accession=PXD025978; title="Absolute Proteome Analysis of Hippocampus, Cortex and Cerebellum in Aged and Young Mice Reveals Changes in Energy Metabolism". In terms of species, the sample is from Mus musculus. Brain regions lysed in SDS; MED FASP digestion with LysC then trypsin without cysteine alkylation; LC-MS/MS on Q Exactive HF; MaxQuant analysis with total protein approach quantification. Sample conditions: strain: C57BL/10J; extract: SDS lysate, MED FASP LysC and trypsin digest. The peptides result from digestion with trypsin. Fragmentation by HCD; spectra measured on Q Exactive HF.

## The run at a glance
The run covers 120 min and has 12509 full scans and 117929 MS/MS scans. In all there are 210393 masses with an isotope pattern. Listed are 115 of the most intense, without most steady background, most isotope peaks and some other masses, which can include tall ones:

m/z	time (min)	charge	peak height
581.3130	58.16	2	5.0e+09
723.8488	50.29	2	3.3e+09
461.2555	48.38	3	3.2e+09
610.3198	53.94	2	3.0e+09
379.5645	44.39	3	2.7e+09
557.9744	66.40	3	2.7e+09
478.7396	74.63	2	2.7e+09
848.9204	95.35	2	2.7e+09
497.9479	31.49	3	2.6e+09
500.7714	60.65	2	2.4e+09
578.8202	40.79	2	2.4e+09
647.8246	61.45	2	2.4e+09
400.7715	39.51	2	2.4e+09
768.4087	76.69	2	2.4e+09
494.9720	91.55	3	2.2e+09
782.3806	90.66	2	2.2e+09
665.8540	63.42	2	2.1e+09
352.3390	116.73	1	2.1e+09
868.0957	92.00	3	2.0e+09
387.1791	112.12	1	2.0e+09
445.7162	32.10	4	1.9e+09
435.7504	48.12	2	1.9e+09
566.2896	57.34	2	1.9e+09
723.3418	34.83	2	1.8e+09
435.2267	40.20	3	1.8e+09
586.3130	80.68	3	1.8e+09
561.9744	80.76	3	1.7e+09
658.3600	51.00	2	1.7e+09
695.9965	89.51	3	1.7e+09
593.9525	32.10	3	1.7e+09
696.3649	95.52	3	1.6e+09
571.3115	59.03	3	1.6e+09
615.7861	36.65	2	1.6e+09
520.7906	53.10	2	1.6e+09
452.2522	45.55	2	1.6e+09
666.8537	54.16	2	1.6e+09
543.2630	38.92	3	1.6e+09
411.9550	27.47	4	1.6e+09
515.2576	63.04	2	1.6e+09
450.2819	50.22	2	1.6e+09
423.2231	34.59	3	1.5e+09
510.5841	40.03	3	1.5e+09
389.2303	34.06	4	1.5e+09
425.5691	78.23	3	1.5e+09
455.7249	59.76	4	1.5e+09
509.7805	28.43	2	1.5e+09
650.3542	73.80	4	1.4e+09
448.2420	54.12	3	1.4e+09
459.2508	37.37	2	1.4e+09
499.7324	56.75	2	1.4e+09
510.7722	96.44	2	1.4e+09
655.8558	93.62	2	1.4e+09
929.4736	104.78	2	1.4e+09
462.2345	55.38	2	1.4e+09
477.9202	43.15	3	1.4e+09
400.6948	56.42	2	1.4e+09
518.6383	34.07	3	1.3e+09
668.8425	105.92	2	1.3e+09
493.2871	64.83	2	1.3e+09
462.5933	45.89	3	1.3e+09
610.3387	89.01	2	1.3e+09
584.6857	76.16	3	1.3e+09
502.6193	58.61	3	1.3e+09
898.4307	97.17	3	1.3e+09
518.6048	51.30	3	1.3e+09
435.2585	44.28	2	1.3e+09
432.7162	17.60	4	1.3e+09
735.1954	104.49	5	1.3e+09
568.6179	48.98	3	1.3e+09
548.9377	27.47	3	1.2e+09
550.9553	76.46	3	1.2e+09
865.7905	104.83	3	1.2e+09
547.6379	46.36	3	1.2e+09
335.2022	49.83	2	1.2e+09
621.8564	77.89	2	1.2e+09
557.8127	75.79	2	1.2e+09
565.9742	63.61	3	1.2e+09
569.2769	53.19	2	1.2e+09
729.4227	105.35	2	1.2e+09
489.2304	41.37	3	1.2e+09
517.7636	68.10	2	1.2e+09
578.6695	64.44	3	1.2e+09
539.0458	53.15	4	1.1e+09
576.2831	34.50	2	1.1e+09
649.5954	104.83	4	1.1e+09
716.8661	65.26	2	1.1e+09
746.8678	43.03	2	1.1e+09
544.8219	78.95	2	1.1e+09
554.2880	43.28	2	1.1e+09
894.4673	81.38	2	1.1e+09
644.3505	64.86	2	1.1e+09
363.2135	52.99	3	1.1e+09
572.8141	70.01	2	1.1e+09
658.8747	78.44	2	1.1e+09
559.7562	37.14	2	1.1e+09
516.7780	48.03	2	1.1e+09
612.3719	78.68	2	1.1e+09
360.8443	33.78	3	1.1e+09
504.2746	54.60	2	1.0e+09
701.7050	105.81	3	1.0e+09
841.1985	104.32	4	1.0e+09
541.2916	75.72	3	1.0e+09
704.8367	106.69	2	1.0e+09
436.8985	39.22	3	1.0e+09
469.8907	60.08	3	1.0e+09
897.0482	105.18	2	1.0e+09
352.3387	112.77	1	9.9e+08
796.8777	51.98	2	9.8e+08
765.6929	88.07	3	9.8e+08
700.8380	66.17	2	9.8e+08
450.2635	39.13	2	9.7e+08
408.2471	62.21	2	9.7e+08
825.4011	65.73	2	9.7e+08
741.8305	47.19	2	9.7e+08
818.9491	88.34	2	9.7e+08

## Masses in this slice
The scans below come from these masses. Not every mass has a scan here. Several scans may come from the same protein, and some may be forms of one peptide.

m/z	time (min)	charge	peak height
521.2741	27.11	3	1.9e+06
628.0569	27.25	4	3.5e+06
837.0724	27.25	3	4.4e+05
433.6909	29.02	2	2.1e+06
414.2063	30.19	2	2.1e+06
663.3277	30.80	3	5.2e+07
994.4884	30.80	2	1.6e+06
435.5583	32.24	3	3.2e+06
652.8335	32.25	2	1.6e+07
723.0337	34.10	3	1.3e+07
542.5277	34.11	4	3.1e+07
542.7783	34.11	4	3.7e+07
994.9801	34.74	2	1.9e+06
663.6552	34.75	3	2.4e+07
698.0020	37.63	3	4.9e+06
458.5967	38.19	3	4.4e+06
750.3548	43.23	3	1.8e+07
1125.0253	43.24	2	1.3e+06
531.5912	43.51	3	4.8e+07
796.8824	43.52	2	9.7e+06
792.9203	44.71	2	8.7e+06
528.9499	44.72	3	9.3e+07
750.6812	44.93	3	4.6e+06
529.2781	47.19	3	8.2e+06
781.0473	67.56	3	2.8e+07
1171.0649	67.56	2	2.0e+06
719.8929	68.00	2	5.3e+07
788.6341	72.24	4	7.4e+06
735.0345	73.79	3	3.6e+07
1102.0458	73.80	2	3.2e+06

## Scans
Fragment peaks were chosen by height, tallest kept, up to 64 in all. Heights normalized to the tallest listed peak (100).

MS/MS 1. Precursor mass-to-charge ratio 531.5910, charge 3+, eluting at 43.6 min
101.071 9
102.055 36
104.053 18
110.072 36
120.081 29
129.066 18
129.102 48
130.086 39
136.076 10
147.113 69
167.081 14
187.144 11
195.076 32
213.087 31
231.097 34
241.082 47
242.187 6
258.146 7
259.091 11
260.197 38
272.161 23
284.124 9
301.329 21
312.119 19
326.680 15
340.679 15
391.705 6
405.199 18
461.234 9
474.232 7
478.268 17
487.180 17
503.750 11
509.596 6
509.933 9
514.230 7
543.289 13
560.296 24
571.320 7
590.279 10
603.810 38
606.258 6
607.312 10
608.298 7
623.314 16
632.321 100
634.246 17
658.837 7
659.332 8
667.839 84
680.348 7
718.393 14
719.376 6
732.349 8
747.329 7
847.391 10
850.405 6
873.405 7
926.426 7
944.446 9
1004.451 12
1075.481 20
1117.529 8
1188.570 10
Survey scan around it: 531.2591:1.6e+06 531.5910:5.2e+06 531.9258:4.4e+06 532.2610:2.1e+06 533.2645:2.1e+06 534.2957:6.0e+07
Fragment annotation:
m/z 147.113: y1
m/z 260.197: y2
m/z 478.268: y4
m/z 607.312: y5
m/z 850.405: y7
m/z 503.750: y8^2
m/z 560.296: y9^2
m/z 603.810: y10^2
m/z 632.321: y11^2
m/z 667.839: y12^2
m/z 259.091: b2
m/z 129.102: y1-H2O
m/z 130.086: y1-NH3
m/z 242.187: y2-H2O
m/z 590.279: y5-NH3
m/z 623.314: y11-H2O^2
m/z 658.837: y12-H2O^2
m/z 659.332: y12-NH3^2
m/z 241.082: b2-H2O
m/z 312.119: b3-H2O
m/z 102.055: a1
m/z 231.097: a2
m/z 101.071: internal-AG-CO
m/z 129.066: internal-AG
m/z 258.146: internal-GSL
m/z 104.053: Imm-M
Suggested sequence: EEAGSLRNEESMLK
Conf.: 99%
From: G protein-regulated inducer of neurite outgrowth 1 (Gprin1, Q3UNH4)

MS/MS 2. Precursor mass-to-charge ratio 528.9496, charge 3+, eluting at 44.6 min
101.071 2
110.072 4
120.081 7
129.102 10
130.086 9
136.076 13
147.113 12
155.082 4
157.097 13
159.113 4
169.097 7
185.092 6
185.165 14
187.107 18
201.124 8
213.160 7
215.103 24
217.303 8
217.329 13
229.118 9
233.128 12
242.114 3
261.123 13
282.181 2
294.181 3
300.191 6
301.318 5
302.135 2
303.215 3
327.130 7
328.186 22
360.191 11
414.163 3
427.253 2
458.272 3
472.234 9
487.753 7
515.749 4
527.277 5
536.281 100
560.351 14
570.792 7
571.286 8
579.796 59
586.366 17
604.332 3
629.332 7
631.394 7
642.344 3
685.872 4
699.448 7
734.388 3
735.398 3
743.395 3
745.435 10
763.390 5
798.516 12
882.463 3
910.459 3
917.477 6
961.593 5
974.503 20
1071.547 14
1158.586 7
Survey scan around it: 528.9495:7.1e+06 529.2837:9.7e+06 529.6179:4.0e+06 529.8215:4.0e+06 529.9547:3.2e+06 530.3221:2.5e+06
Fragment annotation:
m/z 147.113: y1
m/z 303.215: y2
m/z 560.351: y5
m/z 631.394: y6
m/z 745.435: y7
m/z 917.477: y9
m/z 974.503: y10
m/z 487.753: y10^2
m/z 1071.547: y11
m/z 536.281: y11^2
m/z 1158.586: y12
m/z 579.796: y12^2
m/z 629.332: y13^2
m/z 685.872: y14^2
m/z 215.103: b2
m/z 328.186: b3
m/z 427.253: b4
m/z 129.102: y1-H2O
m/z 130.086: y1-NH3
m/z 527.277: y11-H2O^2
m/z 570.792: y12-H2O^2
m/z 571.286: y12-NH3^2
m/z 734.388: y15-H2O^2
m/z 187.107: a2
m/z 300.191: a3
m/z 155.082: internal-PG
m/z 157.097: internal-SP-CO
m/z 185.092: internal-SP
m/z 185.165: internal-IV-CO
m/z 201.124: internal-SL
m/z 213.160: internal-IV
m/z 229.118: internal-DI
m/z 242.114: internal-SPG
m/z 327.130: internal-PGGD
Suggested sequence: VDIVSPGGDNAGSLRK
Conf.: 99%
From: G protein-regulated inducer of neurite outgrowth 1 (Gprin1, Q3UNH4)

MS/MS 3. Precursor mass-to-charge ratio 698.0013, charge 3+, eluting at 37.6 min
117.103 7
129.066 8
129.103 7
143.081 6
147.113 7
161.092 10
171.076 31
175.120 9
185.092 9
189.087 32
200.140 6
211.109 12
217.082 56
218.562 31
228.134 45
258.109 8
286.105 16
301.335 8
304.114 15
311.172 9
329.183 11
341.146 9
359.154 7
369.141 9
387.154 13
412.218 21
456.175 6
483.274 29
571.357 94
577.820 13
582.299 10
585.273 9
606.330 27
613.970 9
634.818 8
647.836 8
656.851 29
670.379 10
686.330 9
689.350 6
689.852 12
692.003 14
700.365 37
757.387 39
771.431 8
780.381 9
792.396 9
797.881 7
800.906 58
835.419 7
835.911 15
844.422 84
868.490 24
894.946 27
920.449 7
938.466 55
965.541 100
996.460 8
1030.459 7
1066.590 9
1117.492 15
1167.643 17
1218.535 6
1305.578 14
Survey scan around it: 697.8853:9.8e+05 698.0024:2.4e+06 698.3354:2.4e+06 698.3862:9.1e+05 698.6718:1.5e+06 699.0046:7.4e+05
Fragment annotation:
m/z 175.120: y1
m/z 571.357: y5
m/z 577.820: y11^2
m/z 606.330: y12^2
m/z 656.851: y13^2
m/z 700.365: y14^2
m/z 757.387: y15^2
m/z 800.906: y16^2
m/z 844.422: y17^2
m/z 894.946: y18^2
m/z 938.466: y19^2
m/z 217.082: b2
m/z 304.114: b3
m/z 647.836: y13-H2O^2
m/z 792.396: y16-NH3^2
m/z 835.419: y17-H2O^2
m/z 835.911: y17-NH3^2
m/z 286.105: b3-H2O
m/z 387.154: b4-H2O
m/z 189.087: a2
m/z 692.003: p-H2O^3
m/z 185.092: internal-PS
Suggested sequence: TDSTSSNSTGPSGRADPVSLR
Conf.: 99%
From: G protein-regulated inducer of neurite outgrowth 1 (Gprin1, Q3UNH4)
Probable co-eluting peptide: VQTTPPPTIQGQK [z=2] - y1 147.113, b2 228.134, b3 329.183, y7 771.431, y8 868.490, y9 965.541, y10 1066.590, y11 1167.643

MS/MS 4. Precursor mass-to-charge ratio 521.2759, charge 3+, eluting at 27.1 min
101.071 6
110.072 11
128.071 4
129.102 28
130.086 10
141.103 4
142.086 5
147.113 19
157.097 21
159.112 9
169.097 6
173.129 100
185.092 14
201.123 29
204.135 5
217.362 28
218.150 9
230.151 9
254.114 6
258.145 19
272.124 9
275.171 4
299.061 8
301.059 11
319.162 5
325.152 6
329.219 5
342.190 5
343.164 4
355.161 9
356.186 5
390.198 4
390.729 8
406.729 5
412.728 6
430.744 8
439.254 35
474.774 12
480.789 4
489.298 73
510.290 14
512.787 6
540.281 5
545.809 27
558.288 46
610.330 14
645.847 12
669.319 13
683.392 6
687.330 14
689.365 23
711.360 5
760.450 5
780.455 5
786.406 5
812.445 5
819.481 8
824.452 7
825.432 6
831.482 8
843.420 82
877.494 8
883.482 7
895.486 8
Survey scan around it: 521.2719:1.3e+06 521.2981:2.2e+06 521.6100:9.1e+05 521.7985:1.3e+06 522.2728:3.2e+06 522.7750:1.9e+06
Fragment annotation:
m/z 683.392: y6
m/z 780.455: y7
m/z 390.729: y7^2
m/z 877.494: y8
m/z 439.254: y8^2
m/z 474.774: y9^2
m/z 510.290: y10^2
m/z 545.809: y11^2
m/z 610.330: y12^2
m/z 645.847: y13^2
m/z 689.365: y14^2
m/z 185.092: b2
m/z 272.124: b3
m/z 343.164: b4
m/z 430.744: y8-NH3^2
m/z 254.114: b3-H2O
m/z 325.152: b4-H2O
m/z 157.097: a2
Suggested sequence: SPSAEAAAPPPGPRTR
Conf.: 99%
From: G protein-regulated inducer of neurite outgrowth 1 (Gprin1, Q3UNH4)

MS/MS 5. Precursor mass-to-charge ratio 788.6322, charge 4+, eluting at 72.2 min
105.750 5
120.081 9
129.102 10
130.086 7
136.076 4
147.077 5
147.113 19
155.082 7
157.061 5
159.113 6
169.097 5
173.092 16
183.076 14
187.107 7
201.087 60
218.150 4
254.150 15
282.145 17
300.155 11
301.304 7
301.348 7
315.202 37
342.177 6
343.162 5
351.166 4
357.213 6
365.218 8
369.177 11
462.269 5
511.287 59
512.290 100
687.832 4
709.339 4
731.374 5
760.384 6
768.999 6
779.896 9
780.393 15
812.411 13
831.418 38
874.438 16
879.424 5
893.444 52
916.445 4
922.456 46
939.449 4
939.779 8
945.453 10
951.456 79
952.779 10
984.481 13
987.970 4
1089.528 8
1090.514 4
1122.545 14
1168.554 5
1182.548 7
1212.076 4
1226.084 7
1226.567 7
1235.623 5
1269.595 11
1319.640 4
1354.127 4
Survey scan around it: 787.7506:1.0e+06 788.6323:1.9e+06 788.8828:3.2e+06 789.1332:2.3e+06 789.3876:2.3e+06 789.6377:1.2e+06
Fragment annotation:
m/z 147.113: y1
m/z 218.150: y2
m/z 315.202: y3
m/z 462.269: y4
m/z 731.374: y20^3
m/z 812.411: y23^3
m/z 831.418: y24^3
m/z 874.438: y25^3
m/z 893.444: y26^3
m/z 922.456: y27^3
m/z 951.456: y28^3
m/z 984.481: y29^3
m/z 201.087: b2
m/z 300.155: b3
m/z 129.102: y1-H2O
m/z 130.086: y1-NH3
m/z 916.445: y17-H2O^2
m/z 183.076: b2-H2O
m/z 282.145: b3-H2O
m/z 369.177: b4-H2O
m/z 987.970: b21-NH3^2
m/z 173.092: a2
m/z 159.113: internal-VS-CO
m/z 169.097: internal-PA
m/z 187.107: internal-VS
m/z 120.081: Imm-F
Suggested sequence: EAVSSGEGGSVSVRMAETVSARQPEGMFPAK
Conf.: 90%
From: G protein-regulated inducer of neurite outgrowth 1 (Gprin1, Q3UNH4)

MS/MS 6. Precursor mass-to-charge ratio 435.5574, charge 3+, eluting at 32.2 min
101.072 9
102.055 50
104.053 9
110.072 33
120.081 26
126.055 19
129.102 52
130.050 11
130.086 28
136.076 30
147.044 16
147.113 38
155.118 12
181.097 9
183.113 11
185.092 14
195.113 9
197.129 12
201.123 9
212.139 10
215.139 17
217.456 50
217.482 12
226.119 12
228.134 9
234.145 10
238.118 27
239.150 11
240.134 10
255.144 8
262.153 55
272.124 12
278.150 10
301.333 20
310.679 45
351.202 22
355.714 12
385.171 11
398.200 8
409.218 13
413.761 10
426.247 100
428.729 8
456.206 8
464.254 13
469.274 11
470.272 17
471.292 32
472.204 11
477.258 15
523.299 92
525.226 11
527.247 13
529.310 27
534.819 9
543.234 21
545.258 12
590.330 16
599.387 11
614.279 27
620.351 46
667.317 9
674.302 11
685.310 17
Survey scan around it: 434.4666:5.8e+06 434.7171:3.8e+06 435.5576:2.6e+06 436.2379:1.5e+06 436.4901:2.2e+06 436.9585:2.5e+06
Compared with scan 4, this peptide measures about 257.16 Da lighter. Recurring here: scan 4's b2 and b3. Shifted by that mass, divided by the ion's charge: scan 4's y6 to 426.247 (y4 here), y7 to 523.299 (y5 here), y7^2 to 262.153 (y5^2 here), y8 to 620.351 (y6 here), y8^2 to 310.679 (y6^2 here).
Fragment annotation:
m/z 426.247: y4
m/z 523.299: y5
m/z 262.153: y5^2
m/z 620.351: y6
m/z 310.679: y6^2
m/z 185.092: b2
m/z 272.124: b3
m/z 472.204: b5
m/z 614.279: b7
m/z 685.310: b8
m/z 255.144: y2-NH3
m/z 409.218: y4-NH3
m/z 525.226: b6-H2O
m/z 240.134: internal-AAP
m/z 385.171: internal-PSAE
m/z 456.206: internal-PSAEA
m/z 527.247: internal-PSAEAA
m/z 102.055: Imm-E
Suggested sequence: SPSAEAAAPPPGPR
Conf.: 99%
From: G protein-regulated inducer of neurite outgrowth 1 (Gprin1, Q3UNH4)
Probable co-eluting peptide: KAESEELEVQKPQVK [z=4] - y1 147.113, y4 471.292, b5 545.258, y5 599.387, b6 674.302

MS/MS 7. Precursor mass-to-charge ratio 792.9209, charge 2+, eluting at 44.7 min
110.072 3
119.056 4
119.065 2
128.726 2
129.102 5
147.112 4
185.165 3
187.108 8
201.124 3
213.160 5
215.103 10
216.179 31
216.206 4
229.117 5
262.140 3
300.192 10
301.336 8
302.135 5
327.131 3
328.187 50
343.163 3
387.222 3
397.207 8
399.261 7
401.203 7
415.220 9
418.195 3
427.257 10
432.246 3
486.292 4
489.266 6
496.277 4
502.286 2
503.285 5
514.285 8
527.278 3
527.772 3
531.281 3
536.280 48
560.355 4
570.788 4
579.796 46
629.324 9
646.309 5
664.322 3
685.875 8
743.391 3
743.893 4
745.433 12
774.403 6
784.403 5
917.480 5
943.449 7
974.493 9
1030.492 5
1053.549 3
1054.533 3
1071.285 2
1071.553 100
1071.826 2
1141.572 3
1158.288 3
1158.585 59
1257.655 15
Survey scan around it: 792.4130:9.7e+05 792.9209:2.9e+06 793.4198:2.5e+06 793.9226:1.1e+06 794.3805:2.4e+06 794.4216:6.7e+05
The same neutral mass as scan 2, in a different charge state and at about the same time. The peaks in common include scan 2's y9, y10, y11, y11^2, y12, y12^2, y13^2 and y14^2.
Fragment annotation:
m/z 147.112: y1
m/z 560.355: y5
m/z 745.433: y7
m/z 917.480: y9
m/z 974.493: y10
m/z 1071.553: y11
m/z 536.280: y11^2
m/z 1158.585: y12
m/z 579.796: y12^2
m/z 1257.655: y13
m/z 629.324: y13^2
m/z 685.875: y14^2
m/z 743.391: y15^2
m/z 215.103: b2
m/z 328.187: b3
m/z 427.257: b4
m/z 514.285: b5
m/z 129.102: y1-H2O
m/z 1053.549: y11-H2O
m/z 1054.533: y11-NH3
m/z 527.278: y11-H2O^2
m/z 527.772: y11-NH3^2
m/z 1141.572: y12-NH3
m/z 570.788: y12-H2O^2
m/z 496.277: b5-H2O
m/z 187.108: a2
m/z 300.192: a3
m/z 399.261: a4
m/z 486.292: a5
m/z 784.403: p-NH3^2
m/z 185.165: internal-IV-CO
m/z 201.124: internal-SL
m/z 213.160: internal-IV
m/z 229.117: internal-DI
m/z 327.131: internal-PGGD
m/z 415.220: internal-DIVS
m/z 743.893: y15^2 isotope
Suggested sequence: VDIVSPGGDNAGSLRK
Conf.: 99%
From: G protein-regulated inducer of neurite outgrowth 1 (Gprin1, Q3UNH4)

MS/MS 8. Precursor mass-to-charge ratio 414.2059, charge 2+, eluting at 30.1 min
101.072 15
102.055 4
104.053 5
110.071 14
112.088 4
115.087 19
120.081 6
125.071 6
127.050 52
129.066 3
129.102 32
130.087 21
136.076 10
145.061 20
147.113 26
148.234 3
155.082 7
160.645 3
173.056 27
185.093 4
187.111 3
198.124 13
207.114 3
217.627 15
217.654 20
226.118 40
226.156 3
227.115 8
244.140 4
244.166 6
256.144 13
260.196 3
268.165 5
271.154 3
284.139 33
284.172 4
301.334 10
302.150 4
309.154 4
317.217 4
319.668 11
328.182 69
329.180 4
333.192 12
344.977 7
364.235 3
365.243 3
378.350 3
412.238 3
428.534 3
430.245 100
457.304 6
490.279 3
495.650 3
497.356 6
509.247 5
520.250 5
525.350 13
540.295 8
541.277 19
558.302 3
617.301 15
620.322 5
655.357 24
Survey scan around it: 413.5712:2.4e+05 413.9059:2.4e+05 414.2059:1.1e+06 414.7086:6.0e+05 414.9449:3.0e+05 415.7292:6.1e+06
Fragment annotation:
m/z 147.113: y1
m/z 333.192: y2
m/z 430.245: y3
m/z 558.302: y4
m/z 655.357: y5
m/z 328.182: y5^2
m/z 173.056: b2
m/z 129.102: y1-H2O
m/z 130.087: y1-NH3
m/z 540.295: y4-H2O
m/z 541.277: y4-NH3
m/z 319.668: y5-NH3^2
m/z 145.061: a2
m/z 198.124: internal-PQ-CO
m/z 226.118: internal-PQ
m/z 256.144: internal-PW-CO
m/z 284.139: internal-PW
m/z 509.247: internal-PQPW
m/z 101.072: Imm-Q
Suggested sequence: GDPQPWK
Conf.: 99%
From: G protein-regulated inducer of neurite outgrowth 1 (Gprin1, Q3UNH4)

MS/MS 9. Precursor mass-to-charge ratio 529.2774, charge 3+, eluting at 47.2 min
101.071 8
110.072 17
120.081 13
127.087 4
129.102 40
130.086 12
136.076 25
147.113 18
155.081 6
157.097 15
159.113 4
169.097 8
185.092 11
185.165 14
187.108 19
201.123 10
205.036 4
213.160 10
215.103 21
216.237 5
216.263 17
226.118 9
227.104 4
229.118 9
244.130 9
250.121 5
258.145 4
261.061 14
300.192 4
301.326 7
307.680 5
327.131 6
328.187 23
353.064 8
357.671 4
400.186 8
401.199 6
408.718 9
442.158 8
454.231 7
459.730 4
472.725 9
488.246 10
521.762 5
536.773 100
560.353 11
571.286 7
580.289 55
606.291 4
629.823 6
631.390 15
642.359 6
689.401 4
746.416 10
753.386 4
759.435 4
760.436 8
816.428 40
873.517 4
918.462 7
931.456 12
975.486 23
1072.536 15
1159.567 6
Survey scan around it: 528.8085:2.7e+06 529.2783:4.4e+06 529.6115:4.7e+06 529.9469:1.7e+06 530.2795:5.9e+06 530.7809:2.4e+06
Compared with scan 7, this peptide measures about 0.98 Da heavier. Shared peaks include that scan's b2, b3, y1 and y5. Moved by the same mass, divided by the ion's charge: scan 7's y7 to 746.416, y9 to 918.462, y10 to 975.486, y11 to 1072.536, y11^2 to 536.773.
Fragment annotation:
m/z 147.113: y1
m/z 560.353: y5
m/z 631.390: y6
m/z 746.416: y7
m/z 918.462: y9
m/z 975.486: y10
m/z 488.246: y10^2
m/z 1072.536: y11
m/z 536.773: y11^2
m/z 1159.567: y12
m/z 580.289: y12^2
m/z 629.823: y13^2
m/z 215.103: b2
m/z 328.187: b3
m/z 129.102: y1-H2O
m/z 130.086: y1-NH3
m/z 571.286: y12-H2O^2
m/z 187.108: a2
m/z 300.192: a3
m/z 127.087: internal-PG-CO
m/z 155.081: internal-PG
m/z 157.097: internal-SP-CO
m/z 185.092: internal-SP
m/z 185.165: internal-IV-CO
m/z 201.123: internal-SL
m/z 213.160: internal-IV
m/z 229.118: internal-DI
m/z 258.145: internal-GSL
m/z 327.131: internal-PGGD
m/z 442.158: internal-PGGDN[Deamidated]
Suggested sequence: VDIVSPGGDN[Deamidated]AGSLRK
Conf.: 99%
From: G protein-regulated inducer of neurite outgrowth 1 (Gprin1, Q3UNH4)

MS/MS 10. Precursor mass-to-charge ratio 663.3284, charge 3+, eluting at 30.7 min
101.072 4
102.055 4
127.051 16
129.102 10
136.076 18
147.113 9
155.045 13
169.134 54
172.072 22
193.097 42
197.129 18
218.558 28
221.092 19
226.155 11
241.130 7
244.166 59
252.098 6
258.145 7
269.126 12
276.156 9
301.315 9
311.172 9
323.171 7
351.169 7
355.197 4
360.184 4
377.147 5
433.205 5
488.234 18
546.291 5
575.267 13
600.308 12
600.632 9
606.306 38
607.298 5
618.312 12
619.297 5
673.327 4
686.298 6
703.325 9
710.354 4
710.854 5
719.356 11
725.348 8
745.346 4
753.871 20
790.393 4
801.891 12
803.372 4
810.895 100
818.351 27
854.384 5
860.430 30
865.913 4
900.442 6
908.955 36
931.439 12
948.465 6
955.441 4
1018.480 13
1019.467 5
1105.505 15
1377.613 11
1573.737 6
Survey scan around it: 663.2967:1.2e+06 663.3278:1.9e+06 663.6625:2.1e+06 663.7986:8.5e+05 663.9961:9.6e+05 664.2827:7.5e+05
Fragment annotation:
m/z 147.113: y1
m/z 244.166: y2
m/z 618.312: y6
m/z 719.356: y7
m/z 360.184: y7^2
m/z 790.393: y8
m/z 948.465: y10
m/z 710.354: y14^2
m/z 753.871: y15^2
m/z 810.895: y16^2
m/z 860.430: y17^2
m/z 908.955: y18^2
m/z 606.306: y18^3
m/z 172.072: b2
m/z 269.126: b3
m/z 129.102: y1-H2O
m/z 226.155: y2-H2O
m/z 355.197: y3-H2O
m/z 931.439: y10-NH3
m/z 801.891: y16-H2O^2
m/z 900.442: y18-NH3^2
m/z 155.045: b2-NH3
m/z 252.098: b3-NH3
m/z 351.169: b4-NH3
m/z 241.130: a3
m/z 169.134: internal-PV-CO
m/z 197.129: internal-PV
m/z 311.172: internal-NPV
m/z 102.055: Imm-E
m/z 710.854: y14^2 isotope
Suggested sequence: GNPVNSTRVDTGATGSTEPK
Conf.: 99%
From: G protein-regulated inducer of neurite outgrowth 1 (Gprin1, Q3UNH4)

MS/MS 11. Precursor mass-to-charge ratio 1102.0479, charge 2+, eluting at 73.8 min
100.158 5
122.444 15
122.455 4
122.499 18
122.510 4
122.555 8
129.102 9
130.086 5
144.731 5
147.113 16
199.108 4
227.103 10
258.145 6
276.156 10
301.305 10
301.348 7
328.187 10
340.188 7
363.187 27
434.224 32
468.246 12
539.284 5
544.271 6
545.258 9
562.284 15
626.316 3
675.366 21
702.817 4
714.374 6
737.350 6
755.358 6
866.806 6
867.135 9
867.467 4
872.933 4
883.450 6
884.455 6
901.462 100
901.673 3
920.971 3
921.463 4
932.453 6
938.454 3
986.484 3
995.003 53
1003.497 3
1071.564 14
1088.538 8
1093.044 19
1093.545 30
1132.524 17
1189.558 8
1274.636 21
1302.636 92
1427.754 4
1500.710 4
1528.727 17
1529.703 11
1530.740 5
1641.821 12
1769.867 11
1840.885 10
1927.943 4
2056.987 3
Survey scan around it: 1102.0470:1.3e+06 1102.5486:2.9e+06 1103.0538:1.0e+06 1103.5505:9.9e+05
Fragment annotation:
m/z 147.113: y1
m/z 276.156: y2
m/z 363.187: y3
m/z 434.224: y4
m/z 562.284: y5
m/z 675.366: y6
m/z 901.462: y8
m/z 1071.564: y10
m/z 1427.754: y13
m/z 714.374: y13^2
m/z 872.933: y16^2
m/z 938.454: y17^2
m/z 995.003: y18^2
m/z 328.187: b3
m/z 932.453: b8
m/z 1003.497: b9
m/z 1132.524: b10
m/z 1189.558: b11
m/z 1302.636: b12
m/z 1528.727: b14
m/z 1641.821: b15
m/z 1769.867: b16
m/z 1840.885: b17
m/z 920.971: b17^2
m/z 1927.943: b18
m/z 2056.987: b19
m/z 129.102: y1-H2O
m/z 130.086: y1-NH3
m/z 258.145: y2-H2O
m/z 544.271: y5-H2O
m/z 545.258: y5-NH3
m/z 883.450: y8-H2O
m/z 986.484: y18-NH3^2
m/z 1274.636: a12
m/z 1093.044: p-H2O^2
m/z 1093.545: p-NH3^2
m/z 199.108: internal-PE-CO
m/z 227.103: internal-PE
m/z 340.188: internal-IPE
m/z 468.246: internal-PELQ
m/z 539.284: internal-PELQA
m/z 626.316: internal-PELQAS
m/z 884.455: y8-H2O isotope
Suggested sequence: VDLMTSERAEGIPELQASEK
Conf.: 99%
From: G protein-regulated inducer of neurite outgrowth 1 (Gprin1, Q3UNH4)

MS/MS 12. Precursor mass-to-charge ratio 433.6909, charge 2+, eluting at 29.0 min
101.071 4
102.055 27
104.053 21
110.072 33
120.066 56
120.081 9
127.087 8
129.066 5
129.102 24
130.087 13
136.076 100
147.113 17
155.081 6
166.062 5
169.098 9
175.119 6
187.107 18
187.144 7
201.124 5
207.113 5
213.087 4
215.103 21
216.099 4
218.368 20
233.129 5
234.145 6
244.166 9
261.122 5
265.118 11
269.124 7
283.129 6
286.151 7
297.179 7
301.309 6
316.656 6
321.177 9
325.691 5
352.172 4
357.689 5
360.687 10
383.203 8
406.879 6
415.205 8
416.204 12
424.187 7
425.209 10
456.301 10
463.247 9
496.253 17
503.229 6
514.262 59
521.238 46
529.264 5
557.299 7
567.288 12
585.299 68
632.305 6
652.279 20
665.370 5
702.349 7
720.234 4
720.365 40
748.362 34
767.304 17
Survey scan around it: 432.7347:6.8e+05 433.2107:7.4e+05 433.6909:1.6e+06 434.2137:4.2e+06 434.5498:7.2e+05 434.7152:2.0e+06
Fragment annotation:
m/z 147.113: y1
m/z 234.145: y2
m/z 321.177: y3
m/z 424.187: y4
m/z 521.238: y5
m/z 261.122: y5^2
m/z 652.279: y6
m/z 767.304: y7
m/z 215.103: b2
m/z 129.102: y1-H2O
m/z 130.087: y1-NH3
m/z 503.229: y5-H2O
m/z 187.107: a2
m/z 104.053: Imm-M
Suggested sequence: VDMPCSSK
Conf.: 99%
From: G protein-regulated inducer of neurite outgrowth 1 (Gprin1, Q3UNH4)

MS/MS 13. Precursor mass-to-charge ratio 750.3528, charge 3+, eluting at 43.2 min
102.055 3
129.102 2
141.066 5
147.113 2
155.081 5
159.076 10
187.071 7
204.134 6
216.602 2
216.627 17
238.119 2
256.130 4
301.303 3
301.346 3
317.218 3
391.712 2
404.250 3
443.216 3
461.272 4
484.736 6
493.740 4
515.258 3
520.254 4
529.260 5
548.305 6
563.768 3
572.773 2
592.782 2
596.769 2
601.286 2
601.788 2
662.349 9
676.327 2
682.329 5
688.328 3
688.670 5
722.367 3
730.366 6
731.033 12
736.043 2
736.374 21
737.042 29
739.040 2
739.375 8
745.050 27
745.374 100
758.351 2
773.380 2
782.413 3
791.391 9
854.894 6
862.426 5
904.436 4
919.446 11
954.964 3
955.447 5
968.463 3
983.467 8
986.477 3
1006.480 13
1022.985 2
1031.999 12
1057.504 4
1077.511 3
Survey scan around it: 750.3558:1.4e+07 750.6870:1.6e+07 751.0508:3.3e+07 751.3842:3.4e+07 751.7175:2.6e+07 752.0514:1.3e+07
Fragment annotation:
m/z 147.113: y1
m/z 204.134: y2
m/z 317.218: y3
m/z 404.250: y4
m/z 461.272: y5
m/z 548.305: y6
m/z 662.349: y7
m/z 791.391: y8
m/z 862.426: y9
m/z 919.446: y10
m/z 1006.480: y11
m/z 1077.511: y12
m/z 854.894: y18^2
m/z 904.436: y19^2
m/z 954.964: y20^2
m/z 983.467: y21^2
m/z 1031.999: y22^2
m/z 688.328: y22^3
m/z 187.071: b2
m/z 129.102: y1-H2O
m/z 773.380: y8-H2O
m/z 1022.985: y22-H2O^2
m/z 736.374: b8-H2O
m/z 159.076: a2
m/z 256.130: a3
m/z 102.055: Imm-E
Suggested sequence: GEPGTVGRVDCTASGAENSGSLGK
Conf.: 99%
From: G protein-regulated inducer of neurite outgrowth 1 (Gprin1, Q3UNH4)

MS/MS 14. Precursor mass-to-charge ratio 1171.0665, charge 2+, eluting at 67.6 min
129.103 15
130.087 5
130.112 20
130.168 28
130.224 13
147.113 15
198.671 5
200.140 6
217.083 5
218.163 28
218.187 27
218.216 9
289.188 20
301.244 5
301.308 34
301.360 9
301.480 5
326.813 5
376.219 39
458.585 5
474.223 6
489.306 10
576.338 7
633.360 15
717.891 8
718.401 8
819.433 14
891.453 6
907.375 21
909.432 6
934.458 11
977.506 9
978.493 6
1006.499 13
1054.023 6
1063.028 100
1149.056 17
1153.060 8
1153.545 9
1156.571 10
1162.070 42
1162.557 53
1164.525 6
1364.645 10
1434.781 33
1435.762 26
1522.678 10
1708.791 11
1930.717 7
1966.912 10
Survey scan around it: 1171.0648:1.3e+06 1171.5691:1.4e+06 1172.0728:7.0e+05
Fragment annotation:
m/z 147.113: y1
m/z 289.188: y3
m/z 376.219: y4
m/z 489.306: y5
m/z 576.338: y6
m/z 633.360: y7
m/z 819.433: y8
m/z 977.506: y10
m/z 1434.781: y14
m/z 717.891: y14^2
m/z 934.458: y19^2
m/z 1006.499: y21^2
m/z 1063.028: y22^2
m/z 217.083: b2
m/z 474.223: b5
m/z 907.375: b10
m/z 1164.525: b12
m/z 1364.645: b14
m/z 1522.678: b16
m/z 1708.791: b17
m/z 129.103: y1-H2O
m/z 130.087: y1-NH3
m/z 200.140: y2-H2O
m/z 1054.023: y22-H2O^2
m/z 1162.070: p-H2O^2
m/z 1162.557: p-NH3^2
Suggested sequence: TDLGSSSSGDTRSLGTWGSLSAAK
Conf.: 99%
From: G protein-regulated inducer of neurite outgrowth 1 (Gprin1, Q3UNH4)

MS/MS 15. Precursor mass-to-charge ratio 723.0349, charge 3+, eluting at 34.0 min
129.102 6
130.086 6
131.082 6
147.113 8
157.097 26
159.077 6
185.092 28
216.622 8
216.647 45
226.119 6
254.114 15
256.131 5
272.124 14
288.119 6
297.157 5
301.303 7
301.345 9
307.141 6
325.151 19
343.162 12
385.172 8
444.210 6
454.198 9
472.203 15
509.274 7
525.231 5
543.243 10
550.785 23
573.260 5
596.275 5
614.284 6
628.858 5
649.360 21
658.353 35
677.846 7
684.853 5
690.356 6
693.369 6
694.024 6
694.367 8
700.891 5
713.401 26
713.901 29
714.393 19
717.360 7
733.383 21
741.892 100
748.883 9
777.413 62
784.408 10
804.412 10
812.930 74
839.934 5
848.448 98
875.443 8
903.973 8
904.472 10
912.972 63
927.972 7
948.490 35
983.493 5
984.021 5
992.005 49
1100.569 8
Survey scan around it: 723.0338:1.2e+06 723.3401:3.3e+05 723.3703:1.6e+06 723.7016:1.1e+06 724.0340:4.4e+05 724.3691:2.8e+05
Compared with scan 4, this peptide measures about 605.28 Da heavier. The peaks in common include that scan's b2, b3 and b4. Moved by the same mass, divided by the ion's charge: scan 4's y7^2 to 693.369 (y12^2 here), y8^2 to 741.892 (y13^2 here), y9^2 to 777.413 (y14^2 here), y10^2 to 812.930 (y15^2 here), y11^2 to 848.448 (y16^2 here).
Fragment annotation:
m/z 147.113: y1
m/z 509.274: y4
m/z 693.369: y12^2
m/z 741.892: y13^2
m/z 777.413: y14^2
m/z 812.930: y15^2
m/z 848.448: y16^2
m/z 912.972: y17^2
m/z 948.490: y18^2
m/z 992.005: y19^2
m/z 694.024: y20^3
m/z 185.092: b2
m/z 272.124: b3
m/z 343.162: b4
m/z 472.203: b5
m/z 543.243: b6
m/z 614.284: b7
m/z 129.102: y1-H2O
m/z 130.086: y1-NH3
m/z 684.853: y12-NH3^2
m/z 733.383: y13-NH3^2
m/z 804.412: y15-NH3^2
m/z 839.934: y16-NH3^2
m/z 903.973: y17-H2O^2
m/z 983.493: y19-NH3^2
m/z 254.114: b3-H2O
m/z 325.151: b4-H2O
m/z 454.198: b5-H2O
m/z 525.231: b6-H2O
m/z 596.275: b7-H2O
m/z 157.097: a2
m/z 444.210: a5
m/z 717.360: p-NH3^3
m/z 131.082: internal-SA-CO
m/z 159.077: internal-SA
m/z 256.131: internal-PSA
m/z 288.119: internal-SAE
m/z 385.172: internal-PSAE
m/z 904.472: y17-H2O^2 isotope
Suggested sequence: SPSAEAAAPPPGPRTRDNFTK
Conf.: 99%
From: G protein-regulated inducer of neurite outgrowth 1 (Gprin1, Q3UNH4)

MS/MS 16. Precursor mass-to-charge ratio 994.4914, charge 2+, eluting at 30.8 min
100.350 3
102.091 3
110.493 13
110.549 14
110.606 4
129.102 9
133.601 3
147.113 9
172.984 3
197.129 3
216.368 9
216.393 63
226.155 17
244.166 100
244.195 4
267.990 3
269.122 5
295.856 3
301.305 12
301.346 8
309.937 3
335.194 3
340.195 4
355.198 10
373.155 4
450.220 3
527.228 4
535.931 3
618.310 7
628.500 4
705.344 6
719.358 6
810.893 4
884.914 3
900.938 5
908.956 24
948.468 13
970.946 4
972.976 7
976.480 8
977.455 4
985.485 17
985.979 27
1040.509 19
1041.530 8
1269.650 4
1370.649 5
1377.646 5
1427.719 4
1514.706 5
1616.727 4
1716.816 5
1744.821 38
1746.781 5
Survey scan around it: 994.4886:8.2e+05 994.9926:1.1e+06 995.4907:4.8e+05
Same neutral mass as scan 10, at another charge and at about the same time. The peaks in common include that scan's b3, y1, y2, y6, y7, y10, y16^2 and y18^2.
Fragment annotation:
m/z 147.113: y1
m/z 244.166: y2
m/z 618.310: y6
m/z 719.358: y7
m/z 948.468: y10
m/z 810.893: y16^2
m/z 908.956: y18^2
m/z 269.122: b3
m/z 1040.509: b10
m/z 1514.706: b16
m/z 1744.821: b18
m/z 129.102: y1-H2O
m/z 226.155: y2-H2O
m/z 355.198: y3-H2O
m/z 705.344: b15-H2O^2
m/z 1716.816: a18
m/z 985.485: p-H2O^2
m/z 985.979: p-NH3^2
m/z 197.129: internal-PV
Suggested sequence: GNPVNSTRVDTGATGSTEPK
Conf.: 90%
From: G protein-regulated inducer of neurite outgrowth 1 (Gprin1, Q3UNH4)

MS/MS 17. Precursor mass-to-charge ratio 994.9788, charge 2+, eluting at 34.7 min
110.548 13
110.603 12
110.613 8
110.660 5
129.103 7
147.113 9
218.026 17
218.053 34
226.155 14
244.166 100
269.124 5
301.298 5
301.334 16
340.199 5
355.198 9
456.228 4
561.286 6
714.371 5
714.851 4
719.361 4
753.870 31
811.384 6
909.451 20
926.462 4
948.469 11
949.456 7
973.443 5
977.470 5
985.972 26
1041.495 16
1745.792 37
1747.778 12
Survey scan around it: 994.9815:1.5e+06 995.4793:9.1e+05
Compared with scan 16, the neutral mass is about 0.97 Da heavier. Recurring here: scan 16's b3, y1, y2, y7 and y10. Shifted by that mass, divided by the ion's charge: scan 16's b10 to 1041.495, b18 to 1745.792, y16^2 to 811.384, y18^2 to 909.451.
Fragment annotation:
m/z 147.113: y1
m/z 244.166: y2
m/z 561.286: y5
m/z 719.361: y7
m/z 948.469: y10
m/z 753.870: y15^2
m/z 811.384: y16^2
m/z 909.451: y18^2
m/z 269.124: b3
m/z 926.462: b9
m/z 1041.495: b10
m/z 714.851: b15^2
m/z 1745.792: b18
m/z 129.103: y1-H2O
m/z 226.155: y2-H2O
m/z 355.198: y3-H2O
m/z 985.972: p-H2O^2
Suggested sequence: GNPVN[Deamidated]STRVDTGATGSTEPK
Conf.: 98%
From: G protein-regulated inducer of neurite outgrowth 1 (Gprin1, Q3UNH4)

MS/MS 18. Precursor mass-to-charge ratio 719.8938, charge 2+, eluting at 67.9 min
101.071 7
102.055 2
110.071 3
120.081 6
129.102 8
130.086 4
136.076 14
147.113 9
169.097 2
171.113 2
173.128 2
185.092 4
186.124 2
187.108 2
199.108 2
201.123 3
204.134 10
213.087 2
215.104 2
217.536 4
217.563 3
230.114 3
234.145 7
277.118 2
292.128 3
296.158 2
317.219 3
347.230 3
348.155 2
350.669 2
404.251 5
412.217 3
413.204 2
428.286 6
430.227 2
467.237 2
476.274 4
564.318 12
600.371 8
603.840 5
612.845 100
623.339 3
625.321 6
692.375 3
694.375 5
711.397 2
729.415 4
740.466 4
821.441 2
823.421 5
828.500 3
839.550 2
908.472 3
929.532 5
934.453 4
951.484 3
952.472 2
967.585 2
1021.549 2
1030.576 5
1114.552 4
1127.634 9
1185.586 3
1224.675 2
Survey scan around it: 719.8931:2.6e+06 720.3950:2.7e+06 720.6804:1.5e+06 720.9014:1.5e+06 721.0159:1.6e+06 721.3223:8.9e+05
Fragment annotation:
m/z 147.113: y1
m/z 204.134: y2
m/z 317.219: y3
m/z 404.251: y4
m/z 600.371: y6
m/z 729.415: y7
m/z 929.532: y9
m/z 1030.576: y10
m/z 1127.634: y11
m/z 564.318: y11^2
m/z 1224.675: y12
m/z 612.845: y12^2
m/z 215.104: b2
m/z 129.102: y1-H2O
m/z 130.086: y1-NH3
m/z 186.124: y2-H2O
m/z 711.397: y7-H2O
m/z 603.840: y12-H2O^2
m/z 187.108: a2
m/z 171.113: internal-LG
m/z 173.128: internal-TV-CO
m/z 185.092: internal-DP-CO
m/z 199.108: internal-PT
m/z 201.123: internal-TV
m/z 213.087: internal-DP
m/z 296.158: internal-PPT
m/z 413.204: internal-EPVS
m/z 625.321: internal-PPTTVE
m/z 102.055: Imm-E
Suggested sequence: VDPPTTVEPVSLGK
Conf.: 99%
From: G protein-regulated inducer of neurite outgrowth 1 (Gprin1, Q3UNH4)
Probable co-eluting peptide: QTTVSNSQQAYQEAFEISK [z=3] - b2 230.114, y2 234.145, y3 347.230, b4 430.227, y4 476.274, y5 623.339, y6 694.375, y7 823.421, y8 951.484, y10 1185.586

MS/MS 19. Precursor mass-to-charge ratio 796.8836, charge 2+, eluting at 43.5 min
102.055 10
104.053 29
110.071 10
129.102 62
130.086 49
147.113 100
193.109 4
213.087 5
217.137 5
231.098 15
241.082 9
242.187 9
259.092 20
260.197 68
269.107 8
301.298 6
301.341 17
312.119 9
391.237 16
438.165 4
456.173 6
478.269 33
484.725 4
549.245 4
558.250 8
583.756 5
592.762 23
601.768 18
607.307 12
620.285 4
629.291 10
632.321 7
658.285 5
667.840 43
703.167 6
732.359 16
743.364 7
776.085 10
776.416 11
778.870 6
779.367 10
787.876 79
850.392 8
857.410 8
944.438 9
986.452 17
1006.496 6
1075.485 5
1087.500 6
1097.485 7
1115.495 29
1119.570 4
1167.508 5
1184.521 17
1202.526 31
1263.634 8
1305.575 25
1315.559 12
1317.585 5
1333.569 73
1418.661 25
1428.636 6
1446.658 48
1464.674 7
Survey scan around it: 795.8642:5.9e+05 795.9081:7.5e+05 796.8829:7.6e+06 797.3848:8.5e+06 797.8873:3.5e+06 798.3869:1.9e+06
The same neutral mass as scan 1, in a different charge state and at about the same time. Shared peaks include scan 1's b2, y1, y2, y4, y5, y7, y11^2 and y12^2.
Fragment annotation:
m/z 147.113: y1
m/z 260.197: y2
m/z 391.237: y3
m/z 478.269: y4
m/z 607.307: y5
m/z 850.392: y7
m/z 1006.496: y8
m/z 1263.634: y11
m/z 632.321: y11^2
m/z 667.840: y12^2
m/z 732.359: y13^2
m/z 259.092: b2
m/z 743.364: b7
m/z 857.410: b8
m/z 986.452: b9
m/z 1115.495: b10
m/z 558.250: b10^2
m/z 1202.526: b11
m/z 601.768: b11^2
m/z 1333.569: b12
m/z 1446.658: b13
m/z 129.102: y1-H2O
m/z 130.086: y1-NH3
m/z 242.187: y2-H2O
m/z 241.082: b2-H2O
m/z 312.119: b3-H2O
m/z 456.173: b5-H2O
m/z 484.725: b9-H2O^2
m/z 1097.485: b10-H2O
m/z 549.245: b10-H2O^2
m/z 1184.521: b11-H2O
m/z 592.762: b11-H2O^2
m/z 1315.559: b12-H2O
m/z 658.285: b12-H2O^2
m/z 1428.636: b13-H2O
m/z 102.055: a1
m/z 231.098: a2
m/z 1087.500: a10
m/z 1305.575: a12
m/z 1418.661: a13
m/z 787.876: p-H2O^2
m/z 104.053: Imm-M
Suggested sequence: EEAGSLRNEESMLK
Conf.: 99%
From: G protein-regulated inducer of neurite outgrowth 1 (Gprin1, Q3UNH4)

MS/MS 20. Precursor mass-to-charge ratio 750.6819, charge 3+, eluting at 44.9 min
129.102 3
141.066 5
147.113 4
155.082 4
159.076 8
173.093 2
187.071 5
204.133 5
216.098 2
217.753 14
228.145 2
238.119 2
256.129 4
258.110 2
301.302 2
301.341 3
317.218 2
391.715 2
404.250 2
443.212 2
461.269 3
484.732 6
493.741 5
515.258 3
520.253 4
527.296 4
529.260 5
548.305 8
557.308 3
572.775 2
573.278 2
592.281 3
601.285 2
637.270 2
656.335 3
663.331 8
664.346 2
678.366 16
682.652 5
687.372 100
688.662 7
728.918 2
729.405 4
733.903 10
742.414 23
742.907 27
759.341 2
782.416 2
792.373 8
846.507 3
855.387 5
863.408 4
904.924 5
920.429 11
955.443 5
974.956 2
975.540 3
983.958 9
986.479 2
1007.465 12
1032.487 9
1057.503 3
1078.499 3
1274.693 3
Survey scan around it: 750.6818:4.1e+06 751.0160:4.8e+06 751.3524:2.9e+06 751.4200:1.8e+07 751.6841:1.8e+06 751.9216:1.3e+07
Relative to scan 13, this peptide measures about 0.99 Da heavier. Shared peaks include scan 13's b2, y1, y2, y3, y4, y5 and y6. Shifted by that mass: that scan's y7 to 663.331, y8 to 792.373, y9 to 863.408, y10 to 920.429, y11 to 1007.465.
Fragment annotation:
m/z 147.113: y1
m/z 204.133: y2
m/z 317.218: y3
m/z 404.250: y4
m/z 461.269: y5
m/z 548.305: y6
m/z 663.331: y7
m/z 792.373: y8
m/z 863.408: y9
m/z 920.429: y10
m/z 1007.465: y11
m/z 1078.499: y12
m/z 855.387: y18^2
m/z 904.924: y19^2
m/z 955.443: y20^2
m/z 983.958: y21^2
m/z 1032.487: y22^2
m/z 688.662: y22^3
m/z 187.071: b2
m/z 129.102: y1-H2O
m/z 974.956: y21-H2O^2
m/z 159.076: a2
m/z 256.129: a3
m/z 216.098: internal-ASG
m/z 258.110: internal-GAE
Suggested sequence: GEPGTVGRVDCTASGAEN[Deamidated]SGSLGK
Conf.: 99%
From: G protein-regulated inducer of neurite outgrowth 1 (Gprin1, Q3UNH4)

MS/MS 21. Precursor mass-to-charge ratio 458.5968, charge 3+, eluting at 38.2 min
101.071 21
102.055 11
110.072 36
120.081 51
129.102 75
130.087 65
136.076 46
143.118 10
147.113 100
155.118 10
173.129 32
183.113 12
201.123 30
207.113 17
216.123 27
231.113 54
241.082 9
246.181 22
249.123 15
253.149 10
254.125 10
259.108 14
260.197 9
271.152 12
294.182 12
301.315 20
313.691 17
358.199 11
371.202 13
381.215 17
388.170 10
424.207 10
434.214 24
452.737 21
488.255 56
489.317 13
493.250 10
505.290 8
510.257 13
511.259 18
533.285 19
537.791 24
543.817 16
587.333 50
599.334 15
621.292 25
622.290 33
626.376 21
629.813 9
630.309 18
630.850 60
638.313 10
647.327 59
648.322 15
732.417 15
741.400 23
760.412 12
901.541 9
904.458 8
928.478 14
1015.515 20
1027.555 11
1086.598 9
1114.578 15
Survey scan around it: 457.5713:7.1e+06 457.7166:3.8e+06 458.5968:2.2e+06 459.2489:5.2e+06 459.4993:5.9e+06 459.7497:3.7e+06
Fragment annotation:
m/z 147.113: y1
m/z 246.181: y2
m/z 901.541: y8
m/z 543.817: y10^2
m/z 587.333: y11^2
m/z 630.850: y12^2
m/z 201.123: b2
m/z 928.478: b9
m/z 1015.515: b10
m/z 129.102: y1-H2O
m/z 130.087: y1-NH3
m/z 183.113: b2-H2O
m/z 173.129: a2
m/z 101.071: Imm-Q
m/z 102.055: Imm-E
Suggested sequence: LSSGQAERVSLVK
Conf.: 99%
From: G protein-regulated inducer of neurite outgrowth 1 (Gprin1, Q3UNH4)
Probable co-eluting peptide: NRYVNIVAYDHSRVK [z=4] - b2 271.152, b3 434.214, y4 489.317, b4 533.285, y5 626.376, b5 647.327, y6 741.400, b6 760.412, y7 904.458

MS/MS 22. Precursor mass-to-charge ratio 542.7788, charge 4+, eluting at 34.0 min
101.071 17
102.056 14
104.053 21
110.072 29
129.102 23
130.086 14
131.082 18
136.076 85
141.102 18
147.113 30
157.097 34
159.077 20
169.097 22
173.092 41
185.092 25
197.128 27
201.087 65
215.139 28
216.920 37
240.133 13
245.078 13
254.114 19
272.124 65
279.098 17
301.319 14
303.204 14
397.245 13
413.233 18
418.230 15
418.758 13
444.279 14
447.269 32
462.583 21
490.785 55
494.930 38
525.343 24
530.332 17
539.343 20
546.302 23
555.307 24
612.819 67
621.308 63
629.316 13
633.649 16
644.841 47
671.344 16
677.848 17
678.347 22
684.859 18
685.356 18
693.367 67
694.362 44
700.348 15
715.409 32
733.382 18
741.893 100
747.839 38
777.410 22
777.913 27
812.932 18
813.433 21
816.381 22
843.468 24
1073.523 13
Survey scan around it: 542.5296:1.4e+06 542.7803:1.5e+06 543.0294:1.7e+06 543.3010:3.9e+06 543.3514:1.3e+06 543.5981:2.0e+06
Fragment annotation:
m/z 147.113: y1
m/z 644.841: y11^2
m/z 693.367: y12^2
m/z 462.583: y12^3
m/z 741.893: y13^2
m/z 494.930: y13^3
m/z 777.410: y14^2
m/z 812.932: y15^2
m/z 185.092: b2
m/z 272.124: b3
m/z 129.102: y1-H2O
m/z 130.086: y1-NH3
m/z 684.859: y12-NH3^2
m/z 733.382: y13-NH3^2
m/z 254.114: b3-H2O
m/z 157.097: a2
m/z 240.133: internal-AAP
m/z 102.056: Imm-E
m/z 685.356: y12-NH3^2 isotope
m/z 777.913: y14^2 isotope
m/z 813.433: y15^2 isotope
Suggested sequence: SPSAEAAAPPPGPRTRDNFTK with an M+1 precursor
Conf.: 90%
From: G protein-regulated inducer of neurite outgrowth 1 (Gprin1, Q3UNH4)

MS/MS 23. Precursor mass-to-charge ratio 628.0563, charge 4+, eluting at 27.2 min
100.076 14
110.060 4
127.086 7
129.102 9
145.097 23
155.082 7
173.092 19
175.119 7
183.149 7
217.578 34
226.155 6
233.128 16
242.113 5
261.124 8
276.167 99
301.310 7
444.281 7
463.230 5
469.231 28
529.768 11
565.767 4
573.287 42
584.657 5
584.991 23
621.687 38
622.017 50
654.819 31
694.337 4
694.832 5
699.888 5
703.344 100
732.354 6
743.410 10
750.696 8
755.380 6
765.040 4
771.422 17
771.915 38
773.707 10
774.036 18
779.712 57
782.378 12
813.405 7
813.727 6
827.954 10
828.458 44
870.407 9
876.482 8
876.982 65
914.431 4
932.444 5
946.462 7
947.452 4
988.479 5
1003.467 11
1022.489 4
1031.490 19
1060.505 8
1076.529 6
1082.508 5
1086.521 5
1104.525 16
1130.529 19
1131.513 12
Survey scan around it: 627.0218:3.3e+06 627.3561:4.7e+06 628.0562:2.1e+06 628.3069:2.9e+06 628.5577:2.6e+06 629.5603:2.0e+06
Fragment annotation:
m/z 175.119: y1
m/z 276.167: y2
m/z 529.768: y9^2
m/z 573.287: y10^2
m/z 654.819: y11^2
m/z 703.344: y12^2
m/z 469.231: y12^3
m/z 782.378: y14^2
m/z 750.696: y20^3
m/z 779.712: y21^3
m/z 173.092: b2
m/z 946.462: b9
m/z 1104.525: b11
m/z 755.380: y6-NH3
m/z 694.337: y12-H2O^2
m/z 694.832: y12-NH3^2
m/z 155.082: b2-H2O
m/z 242.113: b3-H2O
m/z 1086.521: b11-H2O
m/z 145.097: a2
m/z 1076.529: a11
m/z 233.128: internal-PY-CO
m/z 261.124: internal-PY
Suggested sequence: ATSSLRQSDGTPYSSAQPQRDTR
Conf.: 99%
From: G protein-regulated inducer of neurite outgrowth 1 (Gprin1, Q3UNH4)

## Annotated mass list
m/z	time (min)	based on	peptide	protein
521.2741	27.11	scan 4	SPSAEAAAPPPGPRTR	Gprin1
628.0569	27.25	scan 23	ATSSLRQSDGTPYSSAQPQRDTR	Gprin1
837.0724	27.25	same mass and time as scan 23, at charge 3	ATSSLRQSDGTPYSSAQPQRDTR	Gprin1
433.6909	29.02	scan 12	VDMPCSSK	Gprin1
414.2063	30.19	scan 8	GDPQPWK	Gprin1
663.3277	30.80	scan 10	GNPVNSTRVDTGATGSTEPK	Gprin1
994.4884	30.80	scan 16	GNPVNSTRVDTGATGSTEPK	Gprin1
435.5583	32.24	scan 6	SPSAEAAAPPPGPR	Gprin1
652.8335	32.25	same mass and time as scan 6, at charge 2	SPSAEAAAPPPGPR	Gprin1
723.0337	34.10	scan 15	SPSAEAAAPPPGPRTRDNFTK	Gprin1
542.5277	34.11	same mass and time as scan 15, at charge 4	SPSAEAAAPPPGPRTRDNFTK	Gprin1
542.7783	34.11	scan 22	SPSAEAAAPPPGPRTRDNFTK with an M+1 precursor	Gprin1
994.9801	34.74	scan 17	GNPVN[Deamidated]STRVDTGATGSTEPK	Gprin1
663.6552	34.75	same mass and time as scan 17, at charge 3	GNPVN[Deamidated]STRVDTGATGSTEPK	Gprin1
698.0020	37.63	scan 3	TDSTSSNSTGPSGRADPVSLR	Gprin1
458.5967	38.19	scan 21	LSSGQAERVSLVK	Gprin1
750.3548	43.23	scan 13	GEPGTVGRVDCTASGAENSGSLGK	Gprin1
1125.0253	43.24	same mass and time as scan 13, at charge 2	GEPGTVGRVDCTASGAENSGSLGK	Gprin1
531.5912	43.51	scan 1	EEAGSLRNEESMLK	Gprin1
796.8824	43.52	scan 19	EEAGSLRNEESMLK	Gprin1
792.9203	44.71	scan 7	VDIVSPGGDNAGSLRK	Gprin1
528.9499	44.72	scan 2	VDIVSPGGDNAGSLRK	Gprin1
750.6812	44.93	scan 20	GEPGTVGRVDCTASGAEN[Deamidated]SGSLGK	Gprin1
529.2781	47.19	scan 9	VDIVSPGGDN[Deamidated]AGSLRK	Gprin1
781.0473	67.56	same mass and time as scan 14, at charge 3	TDLGSSSSGDTRSLGTWGSLSAAK	Gprin1
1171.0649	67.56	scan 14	TDLGSSSSGDTRSLGTWGSLSAAK	Gprin1
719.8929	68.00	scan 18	VDPPTTVEPVSLGK	Gprin1
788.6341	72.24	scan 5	EAVSSGEGGSVSVRMAETVSARQPEGMFPAK	Gprin1
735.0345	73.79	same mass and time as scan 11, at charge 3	VDLMTSERAEGIPELQASEK	Gprin1
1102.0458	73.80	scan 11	VDLMTSERAEGIPELQASEK	Gprin1

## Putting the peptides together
- Scans 1, 2, 3, 4, 5, 6, 7, 8, 9, 10, 11, 12, 13, 14, 15, 16, 17, 18, 19, 20, 21, 22 and 23: 16 peptides of G protein-regulated inducer of neurite outgrowth 1 (Gprin1, Q3UNH4). These scans cover residues 122-135, 146-193, 312-363, 376-388, 428-451, 459-465, 523-562, 602-615, 642-664 and 691-711 of its 932 residues.